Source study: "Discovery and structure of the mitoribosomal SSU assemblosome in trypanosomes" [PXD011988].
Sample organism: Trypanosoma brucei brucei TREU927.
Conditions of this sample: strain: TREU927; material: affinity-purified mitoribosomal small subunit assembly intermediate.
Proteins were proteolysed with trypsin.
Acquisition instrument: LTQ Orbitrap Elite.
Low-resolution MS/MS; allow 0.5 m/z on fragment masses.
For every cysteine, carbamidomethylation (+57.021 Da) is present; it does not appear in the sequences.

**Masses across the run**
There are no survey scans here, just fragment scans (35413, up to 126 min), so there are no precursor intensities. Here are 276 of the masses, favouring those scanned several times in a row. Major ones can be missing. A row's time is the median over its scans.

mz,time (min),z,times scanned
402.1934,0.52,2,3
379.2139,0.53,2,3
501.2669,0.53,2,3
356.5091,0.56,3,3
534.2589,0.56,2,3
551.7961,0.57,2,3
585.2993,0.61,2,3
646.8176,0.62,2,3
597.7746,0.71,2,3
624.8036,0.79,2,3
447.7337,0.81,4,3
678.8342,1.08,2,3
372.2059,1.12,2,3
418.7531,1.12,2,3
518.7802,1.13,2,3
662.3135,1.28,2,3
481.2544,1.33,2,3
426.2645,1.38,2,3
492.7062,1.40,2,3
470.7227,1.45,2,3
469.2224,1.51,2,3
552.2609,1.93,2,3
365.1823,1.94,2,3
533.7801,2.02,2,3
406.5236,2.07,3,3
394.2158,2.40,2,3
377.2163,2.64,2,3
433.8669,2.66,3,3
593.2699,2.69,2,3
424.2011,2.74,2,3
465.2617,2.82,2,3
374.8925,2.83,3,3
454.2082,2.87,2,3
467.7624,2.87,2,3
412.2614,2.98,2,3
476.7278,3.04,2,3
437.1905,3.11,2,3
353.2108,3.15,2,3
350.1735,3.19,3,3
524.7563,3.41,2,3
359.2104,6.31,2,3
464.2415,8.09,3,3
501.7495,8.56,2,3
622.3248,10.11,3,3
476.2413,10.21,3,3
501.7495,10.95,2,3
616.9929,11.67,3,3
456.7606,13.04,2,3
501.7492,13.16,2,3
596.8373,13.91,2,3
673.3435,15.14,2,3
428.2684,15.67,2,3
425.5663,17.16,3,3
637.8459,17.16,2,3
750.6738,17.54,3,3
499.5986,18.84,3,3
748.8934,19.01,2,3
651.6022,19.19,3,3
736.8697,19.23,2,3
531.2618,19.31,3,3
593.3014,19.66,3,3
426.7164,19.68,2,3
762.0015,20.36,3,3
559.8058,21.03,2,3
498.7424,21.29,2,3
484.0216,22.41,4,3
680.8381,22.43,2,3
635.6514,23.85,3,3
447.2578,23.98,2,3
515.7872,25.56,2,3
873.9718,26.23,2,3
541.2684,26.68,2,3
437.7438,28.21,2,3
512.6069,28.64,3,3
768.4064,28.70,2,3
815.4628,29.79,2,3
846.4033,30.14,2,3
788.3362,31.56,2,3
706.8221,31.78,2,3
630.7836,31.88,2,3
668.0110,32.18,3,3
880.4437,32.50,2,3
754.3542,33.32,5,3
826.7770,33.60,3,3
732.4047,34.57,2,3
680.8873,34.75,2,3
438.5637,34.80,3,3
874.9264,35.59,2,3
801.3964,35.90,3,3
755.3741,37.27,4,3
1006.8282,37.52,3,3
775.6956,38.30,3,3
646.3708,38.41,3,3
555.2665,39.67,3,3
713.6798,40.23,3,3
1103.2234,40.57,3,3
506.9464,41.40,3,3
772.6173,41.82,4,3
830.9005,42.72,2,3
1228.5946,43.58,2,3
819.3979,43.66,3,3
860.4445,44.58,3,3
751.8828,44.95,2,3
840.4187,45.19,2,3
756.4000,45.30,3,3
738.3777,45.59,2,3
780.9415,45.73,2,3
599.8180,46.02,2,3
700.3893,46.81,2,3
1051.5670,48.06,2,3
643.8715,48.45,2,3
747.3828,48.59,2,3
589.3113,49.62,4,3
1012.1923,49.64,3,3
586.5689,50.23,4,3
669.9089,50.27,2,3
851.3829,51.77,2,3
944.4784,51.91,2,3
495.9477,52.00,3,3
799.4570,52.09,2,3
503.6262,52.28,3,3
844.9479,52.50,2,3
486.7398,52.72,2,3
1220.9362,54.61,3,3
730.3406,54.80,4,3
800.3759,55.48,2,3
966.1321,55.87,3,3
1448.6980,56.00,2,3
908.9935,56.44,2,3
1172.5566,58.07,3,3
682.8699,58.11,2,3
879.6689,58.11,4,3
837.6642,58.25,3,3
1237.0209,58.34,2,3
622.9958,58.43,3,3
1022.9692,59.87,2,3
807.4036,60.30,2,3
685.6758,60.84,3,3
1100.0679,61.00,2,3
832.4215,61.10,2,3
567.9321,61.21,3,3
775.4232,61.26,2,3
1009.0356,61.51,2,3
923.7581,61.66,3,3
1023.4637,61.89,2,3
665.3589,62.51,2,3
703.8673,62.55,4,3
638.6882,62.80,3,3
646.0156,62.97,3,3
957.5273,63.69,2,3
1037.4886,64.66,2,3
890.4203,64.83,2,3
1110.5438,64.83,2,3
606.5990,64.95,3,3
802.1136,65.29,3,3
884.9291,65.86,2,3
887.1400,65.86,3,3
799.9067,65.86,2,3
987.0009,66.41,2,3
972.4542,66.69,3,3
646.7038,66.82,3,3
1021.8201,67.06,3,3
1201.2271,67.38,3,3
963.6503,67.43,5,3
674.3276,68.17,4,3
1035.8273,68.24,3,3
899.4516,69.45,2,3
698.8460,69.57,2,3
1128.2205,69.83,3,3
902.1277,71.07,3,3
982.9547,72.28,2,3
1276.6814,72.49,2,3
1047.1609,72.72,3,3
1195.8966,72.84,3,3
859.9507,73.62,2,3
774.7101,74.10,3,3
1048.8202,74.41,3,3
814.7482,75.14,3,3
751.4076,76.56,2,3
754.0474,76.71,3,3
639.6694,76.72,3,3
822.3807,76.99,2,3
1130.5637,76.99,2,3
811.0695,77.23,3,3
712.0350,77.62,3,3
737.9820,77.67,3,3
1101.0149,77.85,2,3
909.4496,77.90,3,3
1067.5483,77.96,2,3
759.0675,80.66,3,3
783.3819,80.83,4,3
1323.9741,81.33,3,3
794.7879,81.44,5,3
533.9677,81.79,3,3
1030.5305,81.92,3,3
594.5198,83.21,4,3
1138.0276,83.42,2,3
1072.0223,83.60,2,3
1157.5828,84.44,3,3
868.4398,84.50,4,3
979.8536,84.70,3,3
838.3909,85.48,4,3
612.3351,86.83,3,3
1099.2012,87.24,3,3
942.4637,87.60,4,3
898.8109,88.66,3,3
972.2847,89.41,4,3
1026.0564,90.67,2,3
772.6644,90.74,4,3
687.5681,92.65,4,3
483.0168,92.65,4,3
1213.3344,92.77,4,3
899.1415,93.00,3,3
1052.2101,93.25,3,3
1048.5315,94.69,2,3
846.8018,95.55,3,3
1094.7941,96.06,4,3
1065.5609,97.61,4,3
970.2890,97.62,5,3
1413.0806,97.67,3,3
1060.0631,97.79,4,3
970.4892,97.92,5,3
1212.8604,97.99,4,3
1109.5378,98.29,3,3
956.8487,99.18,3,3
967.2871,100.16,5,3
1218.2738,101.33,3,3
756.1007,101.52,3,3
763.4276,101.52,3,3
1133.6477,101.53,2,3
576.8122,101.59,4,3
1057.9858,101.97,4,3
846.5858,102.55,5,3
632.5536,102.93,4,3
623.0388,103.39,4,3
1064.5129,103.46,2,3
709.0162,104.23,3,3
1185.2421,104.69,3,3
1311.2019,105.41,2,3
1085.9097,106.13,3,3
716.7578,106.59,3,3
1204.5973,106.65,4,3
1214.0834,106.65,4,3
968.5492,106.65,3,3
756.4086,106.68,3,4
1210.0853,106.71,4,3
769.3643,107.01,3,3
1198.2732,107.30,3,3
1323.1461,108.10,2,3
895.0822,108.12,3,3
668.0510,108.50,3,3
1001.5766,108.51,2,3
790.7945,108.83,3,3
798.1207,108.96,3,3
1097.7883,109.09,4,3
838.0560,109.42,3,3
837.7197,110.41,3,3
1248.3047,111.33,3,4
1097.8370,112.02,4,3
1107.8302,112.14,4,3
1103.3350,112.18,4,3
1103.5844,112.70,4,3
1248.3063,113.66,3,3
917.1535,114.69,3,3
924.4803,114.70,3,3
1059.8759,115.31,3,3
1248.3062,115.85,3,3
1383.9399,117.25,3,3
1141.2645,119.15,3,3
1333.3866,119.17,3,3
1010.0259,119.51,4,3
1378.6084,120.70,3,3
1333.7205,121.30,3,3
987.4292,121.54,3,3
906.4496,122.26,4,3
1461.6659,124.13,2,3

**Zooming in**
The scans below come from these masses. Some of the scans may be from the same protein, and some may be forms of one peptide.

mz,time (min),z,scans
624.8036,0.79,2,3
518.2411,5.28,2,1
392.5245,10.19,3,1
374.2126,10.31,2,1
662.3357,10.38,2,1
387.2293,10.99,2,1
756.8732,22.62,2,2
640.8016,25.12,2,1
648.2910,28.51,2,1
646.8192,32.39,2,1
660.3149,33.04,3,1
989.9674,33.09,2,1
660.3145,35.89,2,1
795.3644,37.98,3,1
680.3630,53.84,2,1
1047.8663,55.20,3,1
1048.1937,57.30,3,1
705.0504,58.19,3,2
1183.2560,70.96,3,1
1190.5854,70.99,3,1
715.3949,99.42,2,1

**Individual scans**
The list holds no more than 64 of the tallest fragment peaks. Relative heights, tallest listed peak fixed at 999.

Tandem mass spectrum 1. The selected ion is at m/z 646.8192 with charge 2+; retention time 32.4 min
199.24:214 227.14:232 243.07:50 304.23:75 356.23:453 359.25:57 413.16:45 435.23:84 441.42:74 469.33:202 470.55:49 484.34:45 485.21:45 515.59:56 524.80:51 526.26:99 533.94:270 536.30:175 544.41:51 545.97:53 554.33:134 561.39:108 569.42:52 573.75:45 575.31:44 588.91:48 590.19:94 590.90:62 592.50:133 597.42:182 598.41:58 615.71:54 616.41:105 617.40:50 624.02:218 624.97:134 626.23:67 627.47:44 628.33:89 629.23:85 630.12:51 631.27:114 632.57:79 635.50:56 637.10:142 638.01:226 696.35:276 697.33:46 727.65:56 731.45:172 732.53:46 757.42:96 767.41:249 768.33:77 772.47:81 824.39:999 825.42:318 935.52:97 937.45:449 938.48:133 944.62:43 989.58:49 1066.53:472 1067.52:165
Peptide call: ILELGACTMER
Certainty: 99%
Could also be: none
Protein: TRUD domain-containing protein (Tb10.389.1490, Q389B8)
Ions assigned:
- 304.23: y(2)
- 435.23: y(3)
- 536.30: y(4)
- 696.35: y(5)
- 767.41: y(6)
- 824.39: y(7)
- 937.45: y(8)
- 1066.53: y(9)
- 533.94: y(9)^2+
- 227.14: b(2)
- 356.23: b(3)
- 469.33: b(4)
- 526.26: b(5)
- 597.42: b(6)
- 757.42: b(7)
- 989.58: b(9)
- 199.24: a(2)
- 441.42: a(4)
- 569.42: a(6)
- 638.01: precursor-18^2+
- 598.41: b(6) isotope
- 697.33: y(5) isotope
- 768.33: y(6) isotope
- 825.42: y(7) isotope
- 938.48: y(8) isotope
- 1067.52: y(9) isotope

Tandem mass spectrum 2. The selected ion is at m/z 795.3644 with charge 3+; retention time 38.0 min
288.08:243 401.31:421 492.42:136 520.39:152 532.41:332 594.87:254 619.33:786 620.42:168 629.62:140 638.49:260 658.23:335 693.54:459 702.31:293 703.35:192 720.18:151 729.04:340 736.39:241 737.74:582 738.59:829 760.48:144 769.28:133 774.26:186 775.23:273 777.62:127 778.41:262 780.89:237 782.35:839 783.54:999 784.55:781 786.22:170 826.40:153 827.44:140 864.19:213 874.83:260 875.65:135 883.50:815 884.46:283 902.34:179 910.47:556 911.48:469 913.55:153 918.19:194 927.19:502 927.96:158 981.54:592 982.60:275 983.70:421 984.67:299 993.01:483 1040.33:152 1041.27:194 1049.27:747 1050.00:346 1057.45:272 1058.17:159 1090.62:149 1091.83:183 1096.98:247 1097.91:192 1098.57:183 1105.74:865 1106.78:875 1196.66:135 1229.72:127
Peptide call: DRPCEPASSGMSQAQYSMLIR
Certainty: 99%
Could also be: none
Protein: TRUD domain-containing protein (Tb10.389.1490, Q389B8)
Ions assigned:
- 288.08: y(2)
- 401.31: y(3)
- 532.41: y(4)
- 619.33: y(5)
- 782.35: y(6)
- 910.47: y(7)
- 981.54: y(8)
- 1196.66: y(10)
- 736.39: y(13)^2+
- 864.19: y(16)^2+
- 658.23: b(5)
- 826.40: b(7)
- 1057.45: b(10)
- 594.87: b(11)^2+
- 638.49: b(12)^2+
- 702.31: b(13)^2+
- 737.74: b(14)^2+
- 883.50: b(16)^2+
- 927.19: b(17)^2+
- 1049.27: b(19)^2+
- 1105.74: b(20)^2+
- 520.39: b(10)-18^2+
- 620.42: y(5) isotope
- 982.60: y(8) isotope

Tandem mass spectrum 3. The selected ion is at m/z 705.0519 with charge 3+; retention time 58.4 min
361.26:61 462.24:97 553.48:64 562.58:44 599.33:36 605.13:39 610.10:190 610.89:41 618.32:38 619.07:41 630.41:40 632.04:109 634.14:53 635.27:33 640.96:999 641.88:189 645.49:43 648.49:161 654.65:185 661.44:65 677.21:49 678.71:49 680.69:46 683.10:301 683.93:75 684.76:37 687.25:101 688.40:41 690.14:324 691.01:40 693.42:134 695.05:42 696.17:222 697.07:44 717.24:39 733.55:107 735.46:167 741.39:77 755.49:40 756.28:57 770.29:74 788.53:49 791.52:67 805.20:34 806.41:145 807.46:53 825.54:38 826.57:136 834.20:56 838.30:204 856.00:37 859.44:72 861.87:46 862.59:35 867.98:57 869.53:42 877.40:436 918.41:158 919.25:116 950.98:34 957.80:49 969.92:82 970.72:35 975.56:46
Peptide call: LTDRLPAGIVSLAASDATWR
Certainty: 99%
Could also be: none
Protein: TRUD domain-containing protein (Tb10.389.1490, Q389B8)
Ions assigned:
- 361.26: y(2)
- 462.24: y(3)
- 648.49: y(5)
- 735.46: y(6)
- 806.41: y(7)
- 877.40: y(8)
- 599.33: b(5)
- 696.17: b(6)
- 654.65: b(13)^2+
- 690.14: b(14)^2+
- 733.55: b(15)^2+
- 826.57: b(17)^2+
- 969.92: b(19)^2+
- 859.44: y(8)-18
- 610.10: b(12)-18^2+
- 697.07: b(6) isotope

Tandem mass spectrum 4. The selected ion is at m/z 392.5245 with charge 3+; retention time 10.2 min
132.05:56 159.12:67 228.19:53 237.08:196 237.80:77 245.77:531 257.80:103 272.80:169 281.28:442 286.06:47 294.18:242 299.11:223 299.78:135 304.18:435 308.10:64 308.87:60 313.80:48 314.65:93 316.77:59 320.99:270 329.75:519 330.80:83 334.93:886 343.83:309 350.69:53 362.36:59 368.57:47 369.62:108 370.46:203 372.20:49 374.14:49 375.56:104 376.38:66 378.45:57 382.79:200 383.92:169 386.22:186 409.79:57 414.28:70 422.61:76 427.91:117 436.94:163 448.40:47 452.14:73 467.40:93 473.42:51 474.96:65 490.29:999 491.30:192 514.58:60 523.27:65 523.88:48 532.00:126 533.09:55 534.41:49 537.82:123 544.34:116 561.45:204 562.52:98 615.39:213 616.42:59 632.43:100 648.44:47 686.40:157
Peptide call: TYHAAAAWER
Certainty: 99%
Could also be: none
Protein: TRUD domain-containing protein (Tb10.389.1490, Q389B8)
Ions assigned:
- 304.18: y(2)
- 490.29: y(3)
- 245.77: y(3)^2+
- 561.45: y(4)
- 281.28: y(4)^2+
- 632.43: y(5)
- 316.77: y(5)^2+
- 537.82: y(9)^2+
- 544.34: b(5)
- 272.80: b(5)^2+
- 615.39: b(6)
- 686.40: b(7)
- 343.83: b(7)^2+
- 436.94: b(8)^2+
- 334.93: b(7)-18^2+
- 427.91: b(8)-18^2+
- 159.12: immonium W
- 491.30: y(3) isotope
- 562.52: y(4) isotope
- 616.42: b(6) isotope

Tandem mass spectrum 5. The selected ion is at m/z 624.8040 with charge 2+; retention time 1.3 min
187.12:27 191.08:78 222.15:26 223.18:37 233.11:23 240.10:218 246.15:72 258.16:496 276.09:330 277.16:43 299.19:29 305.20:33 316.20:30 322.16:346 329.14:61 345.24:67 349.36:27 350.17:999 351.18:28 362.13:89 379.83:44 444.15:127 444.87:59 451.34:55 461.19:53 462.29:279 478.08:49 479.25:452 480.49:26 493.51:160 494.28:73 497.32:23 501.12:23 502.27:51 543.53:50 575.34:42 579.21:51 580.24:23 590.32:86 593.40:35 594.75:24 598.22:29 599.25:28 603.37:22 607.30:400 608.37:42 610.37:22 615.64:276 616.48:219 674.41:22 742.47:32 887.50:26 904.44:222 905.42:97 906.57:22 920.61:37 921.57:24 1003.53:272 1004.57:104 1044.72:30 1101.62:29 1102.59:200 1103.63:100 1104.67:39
Peptide call: GRDCANTEVVK
Certainty: 95%
Could also be: none
Protein: TRUD domain-containing protein (Tb10.389.1490, Q389B8)
Ions assigned:
- 246.15: y(2)
- 345.24: y(3)
- 575.34: y(5)
- 920.61: y(8)
- 329.14: b(3)
- 674.41: b(6)
- 904.44: b(8)
- 1003.53: b(9)
- 1102.59: b(10)
- 742.47: y(7)-18
- 887.50: b(8)-17
- 461.19: a(4)
- 615.64: precursor-18^2+
- 905.42: b(8) isotope
- 921.57: y(8) isotope
- 1004.57: b(9) isotope
- 1103.63: b(10) isotope

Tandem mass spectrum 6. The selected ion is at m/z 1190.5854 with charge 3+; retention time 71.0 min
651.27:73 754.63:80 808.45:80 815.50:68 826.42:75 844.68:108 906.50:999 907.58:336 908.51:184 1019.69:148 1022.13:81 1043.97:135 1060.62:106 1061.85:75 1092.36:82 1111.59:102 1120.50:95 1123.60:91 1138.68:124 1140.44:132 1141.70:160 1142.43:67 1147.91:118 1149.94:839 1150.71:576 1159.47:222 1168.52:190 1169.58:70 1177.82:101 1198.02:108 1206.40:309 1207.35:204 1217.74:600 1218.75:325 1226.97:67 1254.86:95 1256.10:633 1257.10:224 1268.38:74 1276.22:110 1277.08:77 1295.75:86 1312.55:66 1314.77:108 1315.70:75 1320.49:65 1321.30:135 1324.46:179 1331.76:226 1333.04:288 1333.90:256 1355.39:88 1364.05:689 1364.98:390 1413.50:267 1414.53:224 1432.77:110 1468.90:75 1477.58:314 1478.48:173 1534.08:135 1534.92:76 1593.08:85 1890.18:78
Peptide call: LSTSDIQVSEVLPDGNIVTFTNPTLPSAAGTCSR with a sodium ion in place of a proton (+21.982 Da) (unlocalised)
Certainty: 40%
Could also be: none
Protein: TRUD domain-containing protein (Tb10.389.1490, Q389B8), if the peptide is right
Ions assigned:
- 651.27: y(6)
- 906.50: y(9)
- 1019.69: y(10)
- 1217.74: y(12)
- 1331.76: y(13)
- 1432.77: y(14)
- 1149.94: y(22)^2+
- 1206.40: y(23)^2+
- 1256.10: y(24)^2+
- 1320.49: y(25)^2+
- 1364.05: y(26)^2+
- 1413.50: y(27)^2+
- 1477.58: y(28)^2+
- 1534.08: y(29)^2+
- 844.68: b(8)
- 1060.62: b(10)
- 1890.18: b(18)
- 1276.22: b(24)^2+
- 1333.04: b(25)^2+
- 1314.77: y(13)-17
- 1092.36: y(21)-18^2+
- 1141.70: b(11)-18
- 1120.50: y(11) or b(21)^2+
- 907.58: y(9) isotope
- 1218.75: y(12) isotope
- 1315.70: y(13)-17 isotope

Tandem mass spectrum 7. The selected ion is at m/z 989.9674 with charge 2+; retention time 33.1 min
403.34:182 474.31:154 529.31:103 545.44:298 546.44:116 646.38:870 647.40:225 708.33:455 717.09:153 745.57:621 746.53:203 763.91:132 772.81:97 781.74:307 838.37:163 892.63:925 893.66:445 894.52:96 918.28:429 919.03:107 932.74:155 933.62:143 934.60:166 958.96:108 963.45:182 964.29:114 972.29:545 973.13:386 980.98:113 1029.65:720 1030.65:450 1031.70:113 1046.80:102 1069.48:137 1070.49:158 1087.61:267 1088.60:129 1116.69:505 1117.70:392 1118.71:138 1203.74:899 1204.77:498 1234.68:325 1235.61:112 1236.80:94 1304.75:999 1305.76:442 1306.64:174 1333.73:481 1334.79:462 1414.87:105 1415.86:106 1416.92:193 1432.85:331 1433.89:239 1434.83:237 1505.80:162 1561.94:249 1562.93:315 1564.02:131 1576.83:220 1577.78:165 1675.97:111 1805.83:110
Peptide call: GSCIEQTSSHFVTAAVER
Certainty: 99%
Could also be: none
Protein: TRUD domain-containing protein (Tb10.389.1490, Q389B8)
Ions assigned:
- 403.34: y(3)
- 474.31: y(4)
- 545.44: y(5)
- 646.38: y(6)
- 745.57: y(7)
- 892.63: y(8)
- 1029.65: y(9)
- 1116.69: y(10)
- 1203.74: y(11)
- 1304.75: y(12)
- 1432.85: y(13)
- 717.09: y(13)^2+
- 1561.94: y(14)
- 781.74: y(14)^2+
- 918.28: y(16)^2+
- 1087.61: b(10)
- 1234.68: b(11)
- 1333.73: b(12)
- 1505.80: b(14)
- 1576.83: b(15)
- 1675.97: b(16)
- 1414.87: y(13)-18
- 1415.86: y(13)-17
- 529.31: b(5)-18
- 1069.48: b(10)-18
- 1070.49: b(10)-17
- 980.98: precursor-18^2+
- 546.44: y(5) isotope
- 746.53: y(7) isotope
- 893.66: y(8) isotope
- 1030.65: y(9) isotope
- 1088.60: b(10) isotope
- 1117.70: y(10) isotope
- 1204.77: y(11) isotope
- 1235.61: b(11) isotope
- 1305.76: y(12) isotope
- 1334.79: b(12) isotope
- 1433.89: y(13) isotope
- 1577.78: b(15) isotope

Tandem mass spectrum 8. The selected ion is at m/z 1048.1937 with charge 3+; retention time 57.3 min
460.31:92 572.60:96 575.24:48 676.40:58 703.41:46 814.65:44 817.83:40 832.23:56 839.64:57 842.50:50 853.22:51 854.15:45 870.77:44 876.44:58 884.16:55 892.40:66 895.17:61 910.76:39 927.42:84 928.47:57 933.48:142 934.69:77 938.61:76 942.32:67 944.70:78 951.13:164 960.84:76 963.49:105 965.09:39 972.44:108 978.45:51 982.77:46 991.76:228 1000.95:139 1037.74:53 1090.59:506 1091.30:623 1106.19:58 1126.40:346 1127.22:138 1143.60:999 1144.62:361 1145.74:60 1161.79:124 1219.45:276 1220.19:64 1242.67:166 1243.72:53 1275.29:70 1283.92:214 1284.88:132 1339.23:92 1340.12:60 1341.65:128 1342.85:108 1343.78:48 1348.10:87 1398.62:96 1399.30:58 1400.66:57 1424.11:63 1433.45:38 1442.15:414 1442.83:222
Peptide call: FISTQEDAAPYTIHNIVVPLGAETN(deam)GEVR
Certainty: 90%
Could also be: none
Protein: TRUD domain-containing protein (Tb10.389.1490, Q389B8)
Ions assigned:
- 460.31: y(4)
- 575.24: y(5)
- 676.40: y(6)
- 876.44: y(8)
- 933.48: y(9)
- 1143.60: y(11)
- 572.60: y(11)^2+
- 1242.67: y(12)
- 1341.65: y(13)
- 1090.59: y(20)^2+
- 1126.40: y(21)^2+
- 1161.79: y(22)^2+
- 1219.45: y(23)^2+
- 1283.92: y(24)^2+
- 1348.10: y(25)^2+
- 1398.62: y(26)^2+
- 1442.15: y(27)^2+
- 892.40: b(8)
- 963.49: b(9)
- 951.13: b(17)^2+
- 1000.95: b(18)^2+
- 991.76: b(18)-18^2+
- 1144.62: y(11) isotope
- 1243.72: y(12) isotope

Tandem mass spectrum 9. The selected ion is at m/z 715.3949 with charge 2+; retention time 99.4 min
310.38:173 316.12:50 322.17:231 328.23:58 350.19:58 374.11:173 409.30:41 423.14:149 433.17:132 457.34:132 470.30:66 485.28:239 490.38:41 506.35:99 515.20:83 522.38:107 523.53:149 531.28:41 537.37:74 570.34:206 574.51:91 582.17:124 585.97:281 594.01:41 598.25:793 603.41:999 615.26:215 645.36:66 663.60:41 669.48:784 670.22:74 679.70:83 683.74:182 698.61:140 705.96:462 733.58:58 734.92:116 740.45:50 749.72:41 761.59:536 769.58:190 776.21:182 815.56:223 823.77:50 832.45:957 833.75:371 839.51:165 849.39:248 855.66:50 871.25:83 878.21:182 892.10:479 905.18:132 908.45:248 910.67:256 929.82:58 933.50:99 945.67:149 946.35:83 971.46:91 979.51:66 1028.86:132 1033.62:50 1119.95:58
Peptide call: (pyro)-QLPYLYFVLYK
Certainty: 99%
Could also be: none
Protein: TRUD domain-containing protein (Tb10.389.1490, Q389B8)
Ions assigned:
- 423.14: y(3)
- 522.38: y(4)
- 669.48: y(5)
- 832.45: y(6)
- 945.67: y(7)
- 603.41: y(9)^2+
- 322.17: b(3)
- 485.28: b(4)
- 598.25: b(5)
- 761.59: b(6)
- 908.45: b(7)
- 457.34: a(4)
- 570.34: a(5)
- 979.51: a(8)
- 705.96: precursor-18^2+

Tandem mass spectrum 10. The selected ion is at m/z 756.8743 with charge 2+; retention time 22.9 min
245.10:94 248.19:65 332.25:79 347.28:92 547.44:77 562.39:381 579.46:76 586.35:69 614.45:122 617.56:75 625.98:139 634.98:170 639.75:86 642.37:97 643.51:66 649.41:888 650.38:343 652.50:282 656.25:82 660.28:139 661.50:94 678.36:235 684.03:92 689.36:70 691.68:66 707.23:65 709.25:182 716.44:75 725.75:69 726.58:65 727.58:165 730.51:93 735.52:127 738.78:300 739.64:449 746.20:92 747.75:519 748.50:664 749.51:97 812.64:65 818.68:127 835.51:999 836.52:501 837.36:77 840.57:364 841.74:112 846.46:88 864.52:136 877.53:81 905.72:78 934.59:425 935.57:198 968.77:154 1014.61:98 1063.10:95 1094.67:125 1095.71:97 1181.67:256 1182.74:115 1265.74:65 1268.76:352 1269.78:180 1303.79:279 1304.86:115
Peptide call: MLSSCVSVSSQVTK
Certainty: 99%
Could also be: none
Protein: TRUD domain-containing protein (Tb10.389.1490, Q389B8)
Ions assigned:
- 248.19: y(2)
- 347.28: y(3)
- 562.39: y(5)
- 649.41: y(6)
- 748.50: y(7)
- 835.51: y(8)
- 934.59: y(9)
- 1094.67: y(10)
- 1181.67: y(11)
- 1268.76: y(12)
- 634.98: y(12)^2+
- 691.68: y(13)^2+
- 245.10: b(2)
- 332.25: b(3)
- 579.46: b(5)
- 678.36: b(6)
- 864.52: b(8)
- 1265.74: b(12)
- 730.51: y(7)-18
- 625.98: y(12)-18^2+
- 660.28: b(6)-18
- 846.46: b(8)-18
- 747.75: precursor-18^2+
- 650.38: y(6) isotope
- 749.51: y(7) isotope
- 836.52: y(8) isotope
- 935.57: y(9) isotope
- 1095.71: y(10) isotope
- 1182.74: y(11) isotope
- 1269.78: y(12) isotope

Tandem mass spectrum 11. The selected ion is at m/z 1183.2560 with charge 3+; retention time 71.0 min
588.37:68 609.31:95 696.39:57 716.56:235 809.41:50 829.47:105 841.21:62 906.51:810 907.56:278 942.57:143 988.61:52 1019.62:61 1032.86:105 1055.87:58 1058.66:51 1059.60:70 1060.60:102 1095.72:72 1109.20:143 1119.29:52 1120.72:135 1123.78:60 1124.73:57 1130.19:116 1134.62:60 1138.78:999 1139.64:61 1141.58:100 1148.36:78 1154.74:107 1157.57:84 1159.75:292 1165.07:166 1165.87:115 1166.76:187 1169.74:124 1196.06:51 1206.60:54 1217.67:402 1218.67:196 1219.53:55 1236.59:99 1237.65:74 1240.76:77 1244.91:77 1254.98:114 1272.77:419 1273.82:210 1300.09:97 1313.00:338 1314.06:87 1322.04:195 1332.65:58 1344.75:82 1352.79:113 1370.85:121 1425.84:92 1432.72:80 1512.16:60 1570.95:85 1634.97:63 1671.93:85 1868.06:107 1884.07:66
Peptide call: LSTSDIQVSEVLPDGNIVTFTNPTLPSAAGTCSR
Certainty: 90%
Could also be: none
Protein: TRUD domain-containing protein (Tb10.389.1490, Q389B8)
Ions assigned:
- 809.41: y(8)
- 906.51: y(9)
- 1019.62: y(10)
- 1120.72: y(11)
- 1217.67: y(12)
- 609.31: y(12)^2+
- 1432.72: y(14)
- 841.21: y(16)^2+
- 1032.86: y(20)^2+
- 1138.78: y(22)^2+
- 1244.91: y(24)^2+
- 1060.60: b(10)
- 1159.75: b(11)
- 1272.77: b(12)
- 1868.06: b(18)
- 1058.66: b(20)^2+
- 1109.20: b(21)^2+
- 1322.04: b(25)^2+
- 1141.58: b(11)-18
- 1313.00: b(25)-18^2+
- 1634.97: b(32)-18^2+
- 1352.79: y(26)^2+ or b(13)-17
- 907.56: y(9) isotope
- 1218.67: y(12) isotope
- 1273.82: b(12) isotope

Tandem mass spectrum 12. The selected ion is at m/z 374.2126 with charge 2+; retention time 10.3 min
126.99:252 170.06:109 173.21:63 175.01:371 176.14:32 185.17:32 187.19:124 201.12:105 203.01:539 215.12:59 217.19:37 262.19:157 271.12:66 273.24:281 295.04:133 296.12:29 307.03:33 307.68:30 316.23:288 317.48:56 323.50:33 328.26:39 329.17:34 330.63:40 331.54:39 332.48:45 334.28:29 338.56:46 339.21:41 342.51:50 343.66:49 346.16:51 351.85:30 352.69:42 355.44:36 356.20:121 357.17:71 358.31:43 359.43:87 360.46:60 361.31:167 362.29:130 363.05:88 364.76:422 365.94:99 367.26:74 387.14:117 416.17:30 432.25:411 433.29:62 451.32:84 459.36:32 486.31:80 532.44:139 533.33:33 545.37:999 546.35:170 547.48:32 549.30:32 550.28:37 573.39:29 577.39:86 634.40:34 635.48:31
Peptide call: AMIAVSR
Certainty: 99%
Could also be: none
Protein: TRUD domain-containing protein (Tb10.389.1490, Q389B8)
Ions assigned:
- 262.19: y(2)
- 361.31: y(3)
- 432.25: y(4)
- 545.37: y(5)
- 273.24: y(5)^2+
- 203.01: b(2)
- 316.23: b(3)
- 387.14: b(4)
- 486.31: b(5)
- 573.39: b(6)
- 185.17: b(2)-18
- 175.01: y(1) or a(2)
- 364.76: precursor-18^2+
- 433.29: y(4) isotope
- 546.35: y(5) isotope

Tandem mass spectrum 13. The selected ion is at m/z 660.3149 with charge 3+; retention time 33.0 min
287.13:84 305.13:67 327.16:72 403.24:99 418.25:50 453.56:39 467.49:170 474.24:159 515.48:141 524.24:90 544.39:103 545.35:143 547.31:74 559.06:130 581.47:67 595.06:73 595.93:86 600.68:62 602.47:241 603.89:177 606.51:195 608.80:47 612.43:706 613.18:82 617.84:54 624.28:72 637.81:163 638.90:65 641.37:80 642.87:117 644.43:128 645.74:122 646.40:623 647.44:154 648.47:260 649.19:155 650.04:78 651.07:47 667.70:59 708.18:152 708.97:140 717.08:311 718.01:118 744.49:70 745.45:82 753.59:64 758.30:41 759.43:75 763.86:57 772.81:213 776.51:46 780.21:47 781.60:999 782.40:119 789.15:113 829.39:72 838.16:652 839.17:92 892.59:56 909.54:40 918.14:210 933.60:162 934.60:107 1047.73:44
The same neutral mass as scan 7, at another charge and at about the same time. Shared peaks include that scan's y(4), y(5), y(6), y(7), y(8), y(13)^2+, y(14)^2+ and y(16)^2+.
Peptide call: GSCIEQTSSHFVTAAVER
Certainty: 99%
Could also be: none
Protein: TRUD domain-containing protein (Tb10.389.1490, Q389B8)
Ions assigned:
- 403.24: y(3)
- 474.24: y(4)
- 545.35: y(5)
- 646.40: y(6)
- 745.45: y(7)
- 892.59: y(8)
- 515.48: y(9)^2+
- 602.47: y(11)^2+
- 717.08: y(13)^2+
- 781.60: y(14)^2+
- 838.16: y(15)^2+
- 918.14: y(16)^2+
- 612.43: y(16)^3+
- 305.13: b(3)
- 418.25: b(4)
- 547.31: b(5)
- 776.51: b(7)
- 544.39: b(10)^2+
- 617.84: b(11)^2+
- 753.59: b(14)^2+
- 789.15: b(15)^2+
- 758.30: b(7)-18
- 759.43: b(7)-17
- 608.80: b(11)-18^2+
- 287.13: b(3)-18 or y(2)-17
- 559.06: y(10)^2+ or y(15)^3+
- 647.44: y(6) isotope

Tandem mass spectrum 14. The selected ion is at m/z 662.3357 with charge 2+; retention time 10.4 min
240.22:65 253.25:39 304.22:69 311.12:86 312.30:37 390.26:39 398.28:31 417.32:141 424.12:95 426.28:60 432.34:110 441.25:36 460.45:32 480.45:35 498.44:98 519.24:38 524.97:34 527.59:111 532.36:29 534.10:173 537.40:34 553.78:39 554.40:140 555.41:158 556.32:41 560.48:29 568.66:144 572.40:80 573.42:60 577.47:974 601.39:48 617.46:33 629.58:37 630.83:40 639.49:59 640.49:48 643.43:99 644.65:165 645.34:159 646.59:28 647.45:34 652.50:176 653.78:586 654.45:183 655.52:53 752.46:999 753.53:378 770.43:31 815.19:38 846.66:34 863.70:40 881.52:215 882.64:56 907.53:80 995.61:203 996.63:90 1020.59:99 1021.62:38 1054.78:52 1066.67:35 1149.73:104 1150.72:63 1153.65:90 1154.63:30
Peptide call: GISANEPTHLER
Certainty: 99%
Could also be: none
Protein: TRUD domain-containing protein (Tb10.389.1490, Q389B8)
Ions assigned:
- 304.22: y(2)
- 417.32: y(3)
- 554.40: y(4)
- 752.46: y(6)
- 881.52: y(7)
- 995.61: y(8)
- 498.44: y(8)^2+
- 1066.67: y(9)
- 534.10: y(9)^2+
- 1153.65: y(10)
- 577.47: y(10)^2+
- 572.40: b(6)
- 770.43: b(8)
- 907.53: b(9)
- 1020.59: b(10)
- 1149.73: b(11)
- 537.40: y(4)-17
- 432.34: y(7)-18^2+
- 240.22: b(3)-18
- 311.12: b(4)-18
- 426.28: b(5)-17
- 555.41: b(6)-17
- 653.78: precursor-18^2+
- 556.32: b(6)-17 isotope
- 753.53: y(6) isotope
- 882.64: y(7) isotope
- 996.63: y(8) isotope
- 1021.62: b(10) isotope
- 1150.72: b(11) isotope
- 1154.63: y(10) isotope

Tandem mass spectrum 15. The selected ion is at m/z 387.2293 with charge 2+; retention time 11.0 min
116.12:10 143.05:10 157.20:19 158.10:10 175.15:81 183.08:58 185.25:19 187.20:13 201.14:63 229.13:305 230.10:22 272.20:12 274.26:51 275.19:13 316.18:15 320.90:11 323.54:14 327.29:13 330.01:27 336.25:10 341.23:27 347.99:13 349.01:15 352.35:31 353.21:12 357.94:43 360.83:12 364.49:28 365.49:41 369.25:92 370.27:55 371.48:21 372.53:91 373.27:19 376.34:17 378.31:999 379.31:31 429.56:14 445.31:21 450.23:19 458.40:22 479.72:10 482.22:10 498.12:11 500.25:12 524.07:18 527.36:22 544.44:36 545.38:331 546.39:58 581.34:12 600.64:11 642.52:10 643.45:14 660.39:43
Peptide call: IDSALVR
Certainty: 70%
Could also be: none
Protein: TRUD domain-containing protein (Tb10.389.1490, Q389B8), if the peptide is right
Ions assigned:
- 175.15: y(1)
- 274.26: y(2)
- 458.40: y(4)
- 545.38: y(5)
- 660.39: y(6)
- 229.13: b(2)
- 527.36: y(5)-18
- 201.14: a(2)
- 369.25: b(4)-18 or y(3)-18
- 378.31: precursor-18^2+
- 546.39: y(5) isotope

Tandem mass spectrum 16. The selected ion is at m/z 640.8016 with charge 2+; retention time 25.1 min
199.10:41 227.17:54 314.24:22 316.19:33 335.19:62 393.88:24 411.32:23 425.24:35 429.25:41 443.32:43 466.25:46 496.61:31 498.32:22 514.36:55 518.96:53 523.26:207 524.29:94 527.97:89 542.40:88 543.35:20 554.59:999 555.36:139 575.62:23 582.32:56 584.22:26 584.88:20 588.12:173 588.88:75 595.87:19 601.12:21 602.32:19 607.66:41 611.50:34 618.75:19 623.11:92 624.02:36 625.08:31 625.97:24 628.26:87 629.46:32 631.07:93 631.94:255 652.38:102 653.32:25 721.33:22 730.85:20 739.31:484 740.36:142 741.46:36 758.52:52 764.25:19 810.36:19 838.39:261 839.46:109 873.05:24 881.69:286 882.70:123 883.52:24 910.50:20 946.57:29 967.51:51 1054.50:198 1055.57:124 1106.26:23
Peptide call: LLSEVSEGMCR
Certainty: 99%
Could also be: none
Protein: TRUD domain-containing protein (Tb10.389.1490, Q389B8)
Ions assigned:
- 335.19: y(2)
- 466.25: y(3)
- 523.26: y(4)
- 652.38: y(5)
- 739.31: y(6)
- 838.39: y(7)
- 967.51: y(8)
- 1054.50: y(9)
- 527.97: y(9)^2+
- 227.17: b(2)
- 314.24: b(3)
- 443.32: b(4)
- 542.40: b(5)
- 758.52: b(7)
- 946.57: b(9)
- 721.33: y(6)-18
- 425.24: b(4)-18
- 611.50: b(6)-18
- 514.36: a(5)
- 631.94: precursor-18^2+
- 524.29: y(4) isotope
- 543.35: b(5) isotope
- 653.32: y(5) isotope
- 740.36: y(6) isotope
- 839.46: y(7) isotope
- 1055.57: y(9) isotope

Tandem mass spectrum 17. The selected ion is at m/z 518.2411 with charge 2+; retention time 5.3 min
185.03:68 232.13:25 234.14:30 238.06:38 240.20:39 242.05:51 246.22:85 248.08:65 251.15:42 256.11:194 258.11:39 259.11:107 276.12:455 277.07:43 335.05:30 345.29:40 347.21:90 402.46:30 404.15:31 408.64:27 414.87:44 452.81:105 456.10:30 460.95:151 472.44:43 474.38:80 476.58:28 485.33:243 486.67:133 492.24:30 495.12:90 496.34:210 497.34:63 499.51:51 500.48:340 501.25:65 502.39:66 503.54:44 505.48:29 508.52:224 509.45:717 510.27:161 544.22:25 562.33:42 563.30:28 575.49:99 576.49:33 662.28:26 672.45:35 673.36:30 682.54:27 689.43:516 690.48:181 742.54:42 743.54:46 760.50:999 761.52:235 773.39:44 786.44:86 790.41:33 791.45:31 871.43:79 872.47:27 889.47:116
Relative to scan 5, this peptide measures about 213.13 Da lighter. Recurring here: scan 5's y(2), y(3) and y(5). Shifted by that mass: that scan's b(9) to 790.41 (b(7) here), b(10) to 889.47 (b(8) here).
Peptide call: DCANTEVVK
Certainty: 99%
Could also be: none
Protein: TRUD domain-containing protein (Tb10.389.1490, Q389B8)
Ions assigned:
- 246.22: y(2)
- 345.29: y(3)
- 474.38: y(4)
- 575.49: y(5)
- 689.43: y(6)
- 760.50: y(7)
- 460.95: y(8)^2+
- 276.12: b(2)
- 347.21: b(3)
- 562.33: b(5)
- 790.41: b(7)
- 889.47: b(8)
- 672.45: y(6)-17
- 742.54: y(7)-18
- 743.54: y(7)-17
- 258.11: b(2)-18
- 259.11: b(2)-17
- 544.22: b(5)-18
- 773.39: b(7)-17
- 871.43: b(8)-18
- 248.08: a(2)
- 509.45: precursor-18^2+
- 576.49: y(5) isotope
- 690.48: y(6) isotope
- 761.52: y(7) isotope

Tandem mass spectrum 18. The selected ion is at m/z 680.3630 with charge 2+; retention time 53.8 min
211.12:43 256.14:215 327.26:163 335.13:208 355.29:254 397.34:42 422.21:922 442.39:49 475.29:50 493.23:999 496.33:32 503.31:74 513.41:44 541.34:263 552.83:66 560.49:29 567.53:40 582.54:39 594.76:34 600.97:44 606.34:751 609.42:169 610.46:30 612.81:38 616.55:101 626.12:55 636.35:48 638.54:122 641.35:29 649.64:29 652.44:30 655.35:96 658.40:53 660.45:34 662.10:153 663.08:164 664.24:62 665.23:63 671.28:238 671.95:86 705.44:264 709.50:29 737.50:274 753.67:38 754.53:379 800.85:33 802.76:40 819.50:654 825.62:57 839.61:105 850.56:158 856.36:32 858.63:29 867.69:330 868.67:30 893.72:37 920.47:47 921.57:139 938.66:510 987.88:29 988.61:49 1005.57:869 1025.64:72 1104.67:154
Peptide call: AALVWNVLASCR
Certainty: 99%
Could also be: none
Protein: TRUD domain-containing protein (Tb10.389.1490, Q389B8)
Ions assigned:
- 335.13: y(2)
- 422.21: y(3)
- 493.23: y(4)
- 606.34: y(5)
- 705.44: y(6)
- 819.50: y(7)
- 1005.57: y(8)
- 503.31: y(8)^2+
- 1104.67: y(9)
- 552.83: y(9)^2+
- 609.42: y(10)^2+
- 256.14: b(3)
- 355.29: b(4)
- 541.34: b(5)
- 655.35: b(6)
- 754.53: b(7)
- 867.69: b(8)
- 938.66: b(9)
- 1025.64: b(10)
- 475.29: y(4)-18
- 988.61: y(8)-17
- 737.50: b(7)-17
- 850.56: b(8)-17
- 921.57: b(9)-17
- 327.26: a(4)
- 513.41: a(5)
- 839.61: a(8)
- 671.28: precursor-18^2+
- 868.67: b(8) isotope

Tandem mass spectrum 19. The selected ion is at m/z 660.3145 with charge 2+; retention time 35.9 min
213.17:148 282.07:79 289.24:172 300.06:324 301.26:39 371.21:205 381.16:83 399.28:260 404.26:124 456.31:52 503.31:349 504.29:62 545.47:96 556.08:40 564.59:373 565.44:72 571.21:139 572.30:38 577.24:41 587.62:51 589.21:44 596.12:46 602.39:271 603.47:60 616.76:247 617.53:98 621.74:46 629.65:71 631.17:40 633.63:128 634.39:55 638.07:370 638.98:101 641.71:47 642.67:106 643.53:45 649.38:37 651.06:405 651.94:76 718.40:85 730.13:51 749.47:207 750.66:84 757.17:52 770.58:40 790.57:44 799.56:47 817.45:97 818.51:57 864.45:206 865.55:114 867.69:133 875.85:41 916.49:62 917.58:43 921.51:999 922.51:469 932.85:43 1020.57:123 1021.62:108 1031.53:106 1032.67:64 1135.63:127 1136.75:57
Peptide call: SPDVGDFVVDGGR
Certainty: 99%
Could also be: none
Protein: TRUD domain-containing protein (Tb10.389.1490, Q389B8)
Ions assigned:
- 289.24: y(3)
- 404.26: y(4)
- 503.31: y(5)
- 602.39: y(6)
- 749.47: y(7)
- 864.45: y(8)
- 921.51: y(9)
- 1020.57: y(10)
- 1135.63: y(11)
- 300.06: b(3)
- 399.28: b(4)
- 456.31: b(5)
- 571.21: b(6)
- 718.40: b(7)
- 817.45: b(8)
- 916.49: b(9)
- 1031.53: b(10)
- 282.07: b(3)-18
- 381.16: b(4)-18
- 799.56: b(8)-18
- 371.21: a(4)
- 651.06: precursor-18^2+
- 504.29: y(5) isotope
- 572.30: b(6) isotope
- 603.47: y(6) isotope
- 750.66: y(7) isotope
- 818.51: b(8) isotope
- 865.55: y(8) isotope
- 917.58: b(9) isotope
- 922.51: y(9) isotope
- 1032.67: b(10) isotope
- 1136.75: y(11) isotope

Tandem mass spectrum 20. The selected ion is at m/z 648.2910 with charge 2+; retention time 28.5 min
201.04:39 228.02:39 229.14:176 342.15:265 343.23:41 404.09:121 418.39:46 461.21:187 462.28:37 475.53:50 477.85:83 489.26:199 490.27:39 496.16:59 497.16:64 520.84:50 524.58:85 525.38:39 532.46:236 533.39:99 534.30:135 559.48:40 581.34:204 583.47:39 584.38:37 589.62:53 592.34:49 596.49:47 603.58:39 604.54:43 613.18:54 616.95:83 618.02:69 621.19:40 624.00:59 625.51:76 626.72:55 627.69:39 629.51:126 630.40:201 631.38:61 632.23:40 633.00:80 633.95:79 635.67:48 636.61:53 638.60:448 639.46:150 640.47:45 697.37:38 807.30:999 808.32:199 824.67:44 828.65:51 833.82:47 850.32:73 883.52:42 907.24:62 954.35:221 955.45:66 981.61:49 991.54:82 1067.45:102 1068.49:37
Peptide call: VELFPECGCGK
Certainty: 90%
Could also be: none
Protein: TRUD domain-containing protein (Tb10.389.1490, Q389B8)
Ions assigned:
- 581.34: y(5)
- 807.30: y(7)
- 954.35: y(8)
- 477.85: y(8)^2+
- 1067.45: y(9)
- 534.30: y(9)^2+
- 229.14: b(2)
- 342.15: b(3)
- 489.26: b(4)
- 697.37: b(6)-18
- 201.04: a(2)
- 461.21: a(4)
- 404.09: y(7)^2+ or y(4)-17
- 490.27: b(4) isotope
- 808.32: y(7) isotope
- 955.45: y(8) isotope
- 1068.49: y(9) isotope

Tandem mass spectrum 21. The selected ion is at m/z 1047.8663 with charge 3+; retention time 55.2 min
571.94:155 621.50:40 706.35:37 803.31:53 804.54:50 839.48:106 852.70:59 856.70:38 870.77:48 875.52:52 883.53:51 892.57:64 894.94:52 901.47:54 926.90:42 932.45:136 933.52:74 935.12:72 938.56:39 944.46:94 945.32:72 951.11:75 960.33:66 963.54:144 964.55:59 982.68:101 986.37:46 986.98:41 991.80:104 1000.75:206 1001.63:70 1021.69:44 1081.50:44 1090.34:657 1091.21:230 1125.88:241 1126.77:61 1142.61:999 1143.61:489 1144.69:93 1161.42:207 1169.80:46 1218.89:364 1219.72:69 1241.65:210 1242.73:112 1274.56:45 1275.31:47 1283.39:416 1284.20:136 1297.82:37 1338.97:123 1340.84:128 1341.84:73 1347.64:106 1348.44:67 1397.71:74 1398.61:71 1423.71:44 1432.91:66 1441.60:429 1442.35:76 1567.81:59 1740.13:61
Compared with scan 8, the neutral mass is about 0.98 Da lighter. Recurring here: that scan's b(9), b(18)^2+, y(20)^2+, y(22)^2+ and y(25)^2+.
Peptide call: FISTQEDAAPYTIHNIVVPLGAETNGEVR
Certainty: 99%
Could also be: none
Protein: TRUD domain-containing protein (Tb10.389.1490, Q389B8)
Ions assigned:
- 875.52: y(8)
- 932.45: y(9)
- 1142.61: y(11)
- 571.94: y(11)^2+
- 1241.65: y(12)
- 621.50: y(12)^2+
- 1340.84: y(13)
- 1567.81: y(15)
- 960.33: y(18)^2+
- 1090.34: y(20)^2+
- 1125.88: y(21)^2+
- 1161.42: y(22)^2+
- 1218.89: y(23)^2+
- 1283.39: y(24)^2+
- 1347.64: y(25)^2+
- 1397.71: y(26)^2+
- 1441.60: y(27)^2+
- 706.35: b(6)
- 963.54: b(9)
- 901.47: b(16)^2+
- 1000.75: b(18)^2+
- 1169.80: b(22)^2+
- 803.31: b(7)-18
- 991.80: b(18)-18^2+
- 933.52: y(9) isotope
- 964.55: b(9) isotope
- 1143.61: y(11) isotope
- 1242.73: y(12) isotope

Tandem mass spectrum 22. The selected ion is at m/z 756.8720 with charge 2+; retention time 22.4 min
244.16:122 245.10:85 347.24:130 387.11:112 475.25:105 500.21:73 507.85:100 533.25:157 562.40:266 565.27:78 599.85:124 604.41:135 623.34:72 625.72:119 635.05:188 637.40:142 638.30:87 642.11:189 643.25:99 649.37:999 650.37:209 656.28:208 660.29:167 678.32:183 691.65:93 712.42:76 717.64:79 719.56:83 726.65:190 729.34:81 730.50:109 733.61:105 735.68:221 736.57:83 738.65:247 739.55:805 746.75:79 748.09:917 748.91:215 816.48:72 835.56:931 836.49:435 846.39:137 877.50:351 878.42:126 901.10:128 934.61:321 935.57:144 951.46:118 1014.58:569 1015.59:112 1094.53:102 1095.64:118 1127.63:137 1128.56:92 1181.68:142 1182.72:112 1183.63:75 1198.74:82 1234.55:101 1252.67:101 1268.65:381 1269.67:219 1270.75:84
Same precursor as scan 10. Shared peaks include that scan's y(6), y(8), y(9), y(10), y(11), y(12), y(12)^2+ and y(13)^2+.
Peptide call: MLSSCVSVSSQVTK
Certainty: 99%
Could also be: none
Protein: TRUD domain-containing protein (Tb10.389.1490, Q389B8)
Ions assigned:
- 347.24: y(3)
- 475.25: y(4)
- 562.40: y(5)
- 649.37: y(6)
- 835.56: y(8)
- 934.61: y(9)
- 1094.53: y(10)
- 1181.68: y(11)
- 1268.65: y(12)
- 635.05: y(12)^2+
- 691.65: y(13)^2+
- 678.32: b(6)
- 951.46: b(9)
- 730.50: y(7)-18
- 660.29: b(6)-18
- 846.39: b(8)-18
- 748.09: precursor-18^2+
- 836.49: y(8) isotope
- 935.57: y(9) isotope
- 1182.72: y(11) isotope
- 1269.67: y(12) isotope

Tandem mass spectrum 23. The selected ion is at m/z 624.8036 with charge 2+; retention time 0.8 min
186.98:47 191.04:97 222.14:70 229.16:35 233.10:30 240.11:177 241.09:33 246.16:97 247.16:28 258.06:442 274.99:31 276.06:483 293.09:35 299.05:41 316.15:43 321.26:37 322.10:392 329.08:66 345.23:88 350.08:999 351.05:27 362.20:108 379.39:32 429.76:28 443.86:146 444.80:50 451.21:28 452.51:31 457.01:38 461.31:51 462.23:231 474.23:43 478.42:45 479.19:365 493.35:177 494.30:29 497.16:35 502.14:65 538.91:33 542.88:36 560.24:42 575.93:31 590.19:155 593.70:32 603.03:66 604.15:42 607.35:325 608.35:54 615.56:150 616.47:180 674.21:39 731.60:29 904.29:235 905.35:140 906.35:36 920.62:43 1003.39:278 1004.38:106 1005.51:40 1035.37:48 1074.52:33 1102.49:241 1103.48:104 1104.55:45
Same precursor as scan 5. The peaks in common include that scan's b(3), b(6), b(8), b(9), b(10), y(2) and y(3).
Peptide call: GRDCANTEVVK
Certainty: 99%
Could also be: none
Protein: TRUD domain-containing protein (Tb10.389.1490, Q389B8)
Ions assigned:
- 246.16: y(2)
- 345.23: y(3)
- 474.23: y(4)
- 1035.37: y(9)
- 329.08: b(3)
- 560.24: b(5)
- 674.21: b(6)
- 904.29: b(8)
- 1003.39: b(9)
- 1102.49: b(10)
- 229.16: y(2)-17
- 443.86: b(8)-18^2+
- 493.35: b(9)-18^2+
- 1074.52: a(10)
- 615.56: precursor-18^2+
- 905.35: b(8) isotope
- 1004.38: b(9) isotope
- 1103.48: b(10) isotope

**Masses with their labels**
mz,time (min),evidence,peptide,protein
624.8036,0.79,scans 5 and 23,GRDCANTEVVK,TRUD domain-containing protein (Q389B8)
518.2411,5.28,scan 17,DCANTEVVK,TRUD domain-containing protein (Q389B8)
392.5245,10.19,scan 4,TYHAAAAWER,TRUD domain-containing protein (Q389B8)
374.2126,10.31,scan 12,AMIAVSR,TRUD domain-containing protein (Q389B8)
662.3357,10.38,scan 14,GISANEPTHLER,TRUD domain-containing protein (Q389B8)
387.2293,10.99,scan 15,IDSALVR (uncertain),"TRUD domain-containing protein (Q389B8), if the peptide is right"
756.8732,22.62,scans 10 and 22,MLSSCVSVSSQVTK,TRUD domain-containing protein (Q389B8)
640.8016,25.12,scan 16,LLSEVSEGMCR,TRUD domain-containing protein (Q389B8)
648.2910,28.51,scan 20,VELFPECGCGK,TRUD domain-containing protein (Q389B8)
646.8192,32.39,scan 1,ILELGACTMER,TRUD domain-containing protein (Q389B8)
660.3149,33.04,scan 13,GSCIEQTSSHFVTAAVER,TRUD domain-containing protein (Q389B8)
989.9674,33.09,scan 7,GSCIEQTSSHFVTAAVER,TRUD domain-containing protein (Q389B8)
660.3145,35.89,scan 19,SPDVGDFVVDGGR,TRUD domain-containing protein (Q389B8)
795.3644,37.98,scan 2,DRPCEPASSGMSQAQYSMLIR,TRUD domain-containing protein (Q389B8)
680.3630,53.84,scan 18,AALVWNVLASCR,TRUD domain-containing protein (Q389B8)
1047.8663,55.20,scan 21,FISTQEDAAPYTIHNIVVPLGAETNGEVR,TRUD domain-containing protein (Q389B8)
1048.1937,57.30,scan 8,FISTQEDAAPYTIHNIVVPLGAETN(deam)GEVR,TRUD domain-containing protein (Q389B8)
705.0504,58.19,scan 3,LTDRLPAGIVSLAASDATWR,TRUD domain-containing protein (Q389B8)
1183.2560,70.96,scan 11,LSTSDIQVSEVLPDGNIVTFTNPTLPSAAGTCSR,TRUD domain-containing protein (Q389B8)
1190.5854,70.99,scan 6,LSTSDIQVSEVLPDGNIVTFTNPTLPSAAGTCSR + a sodium ion in place of a proton (+21.982 Da) (site open) (only a guess),"TRUD domain-containing protein (Q389B8), if the peptide is right"
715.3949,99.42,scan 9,(pyro)-QLPYLYFVLYK,TRUD domain-containing protein (Q389B8)

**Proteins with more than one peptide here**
- Scans 1, 2, 3, 4, 5, 7, 8, 9, 10, 11, 12, 13, 14, 16, 17, 18, 19, 20, 21, 22 and 23: 17 peptides of TRUD domain-containing protein (Tb10.389.1490, Q389B8). These scans cover residues 11-17, 36-53, 169-182, 212-245, 253-263, 274-284, 346-378, 404-413, 477-512, 524-534, 545-584 and 679-698 of its 792 residues. Scans 6 and 15 may belong here too.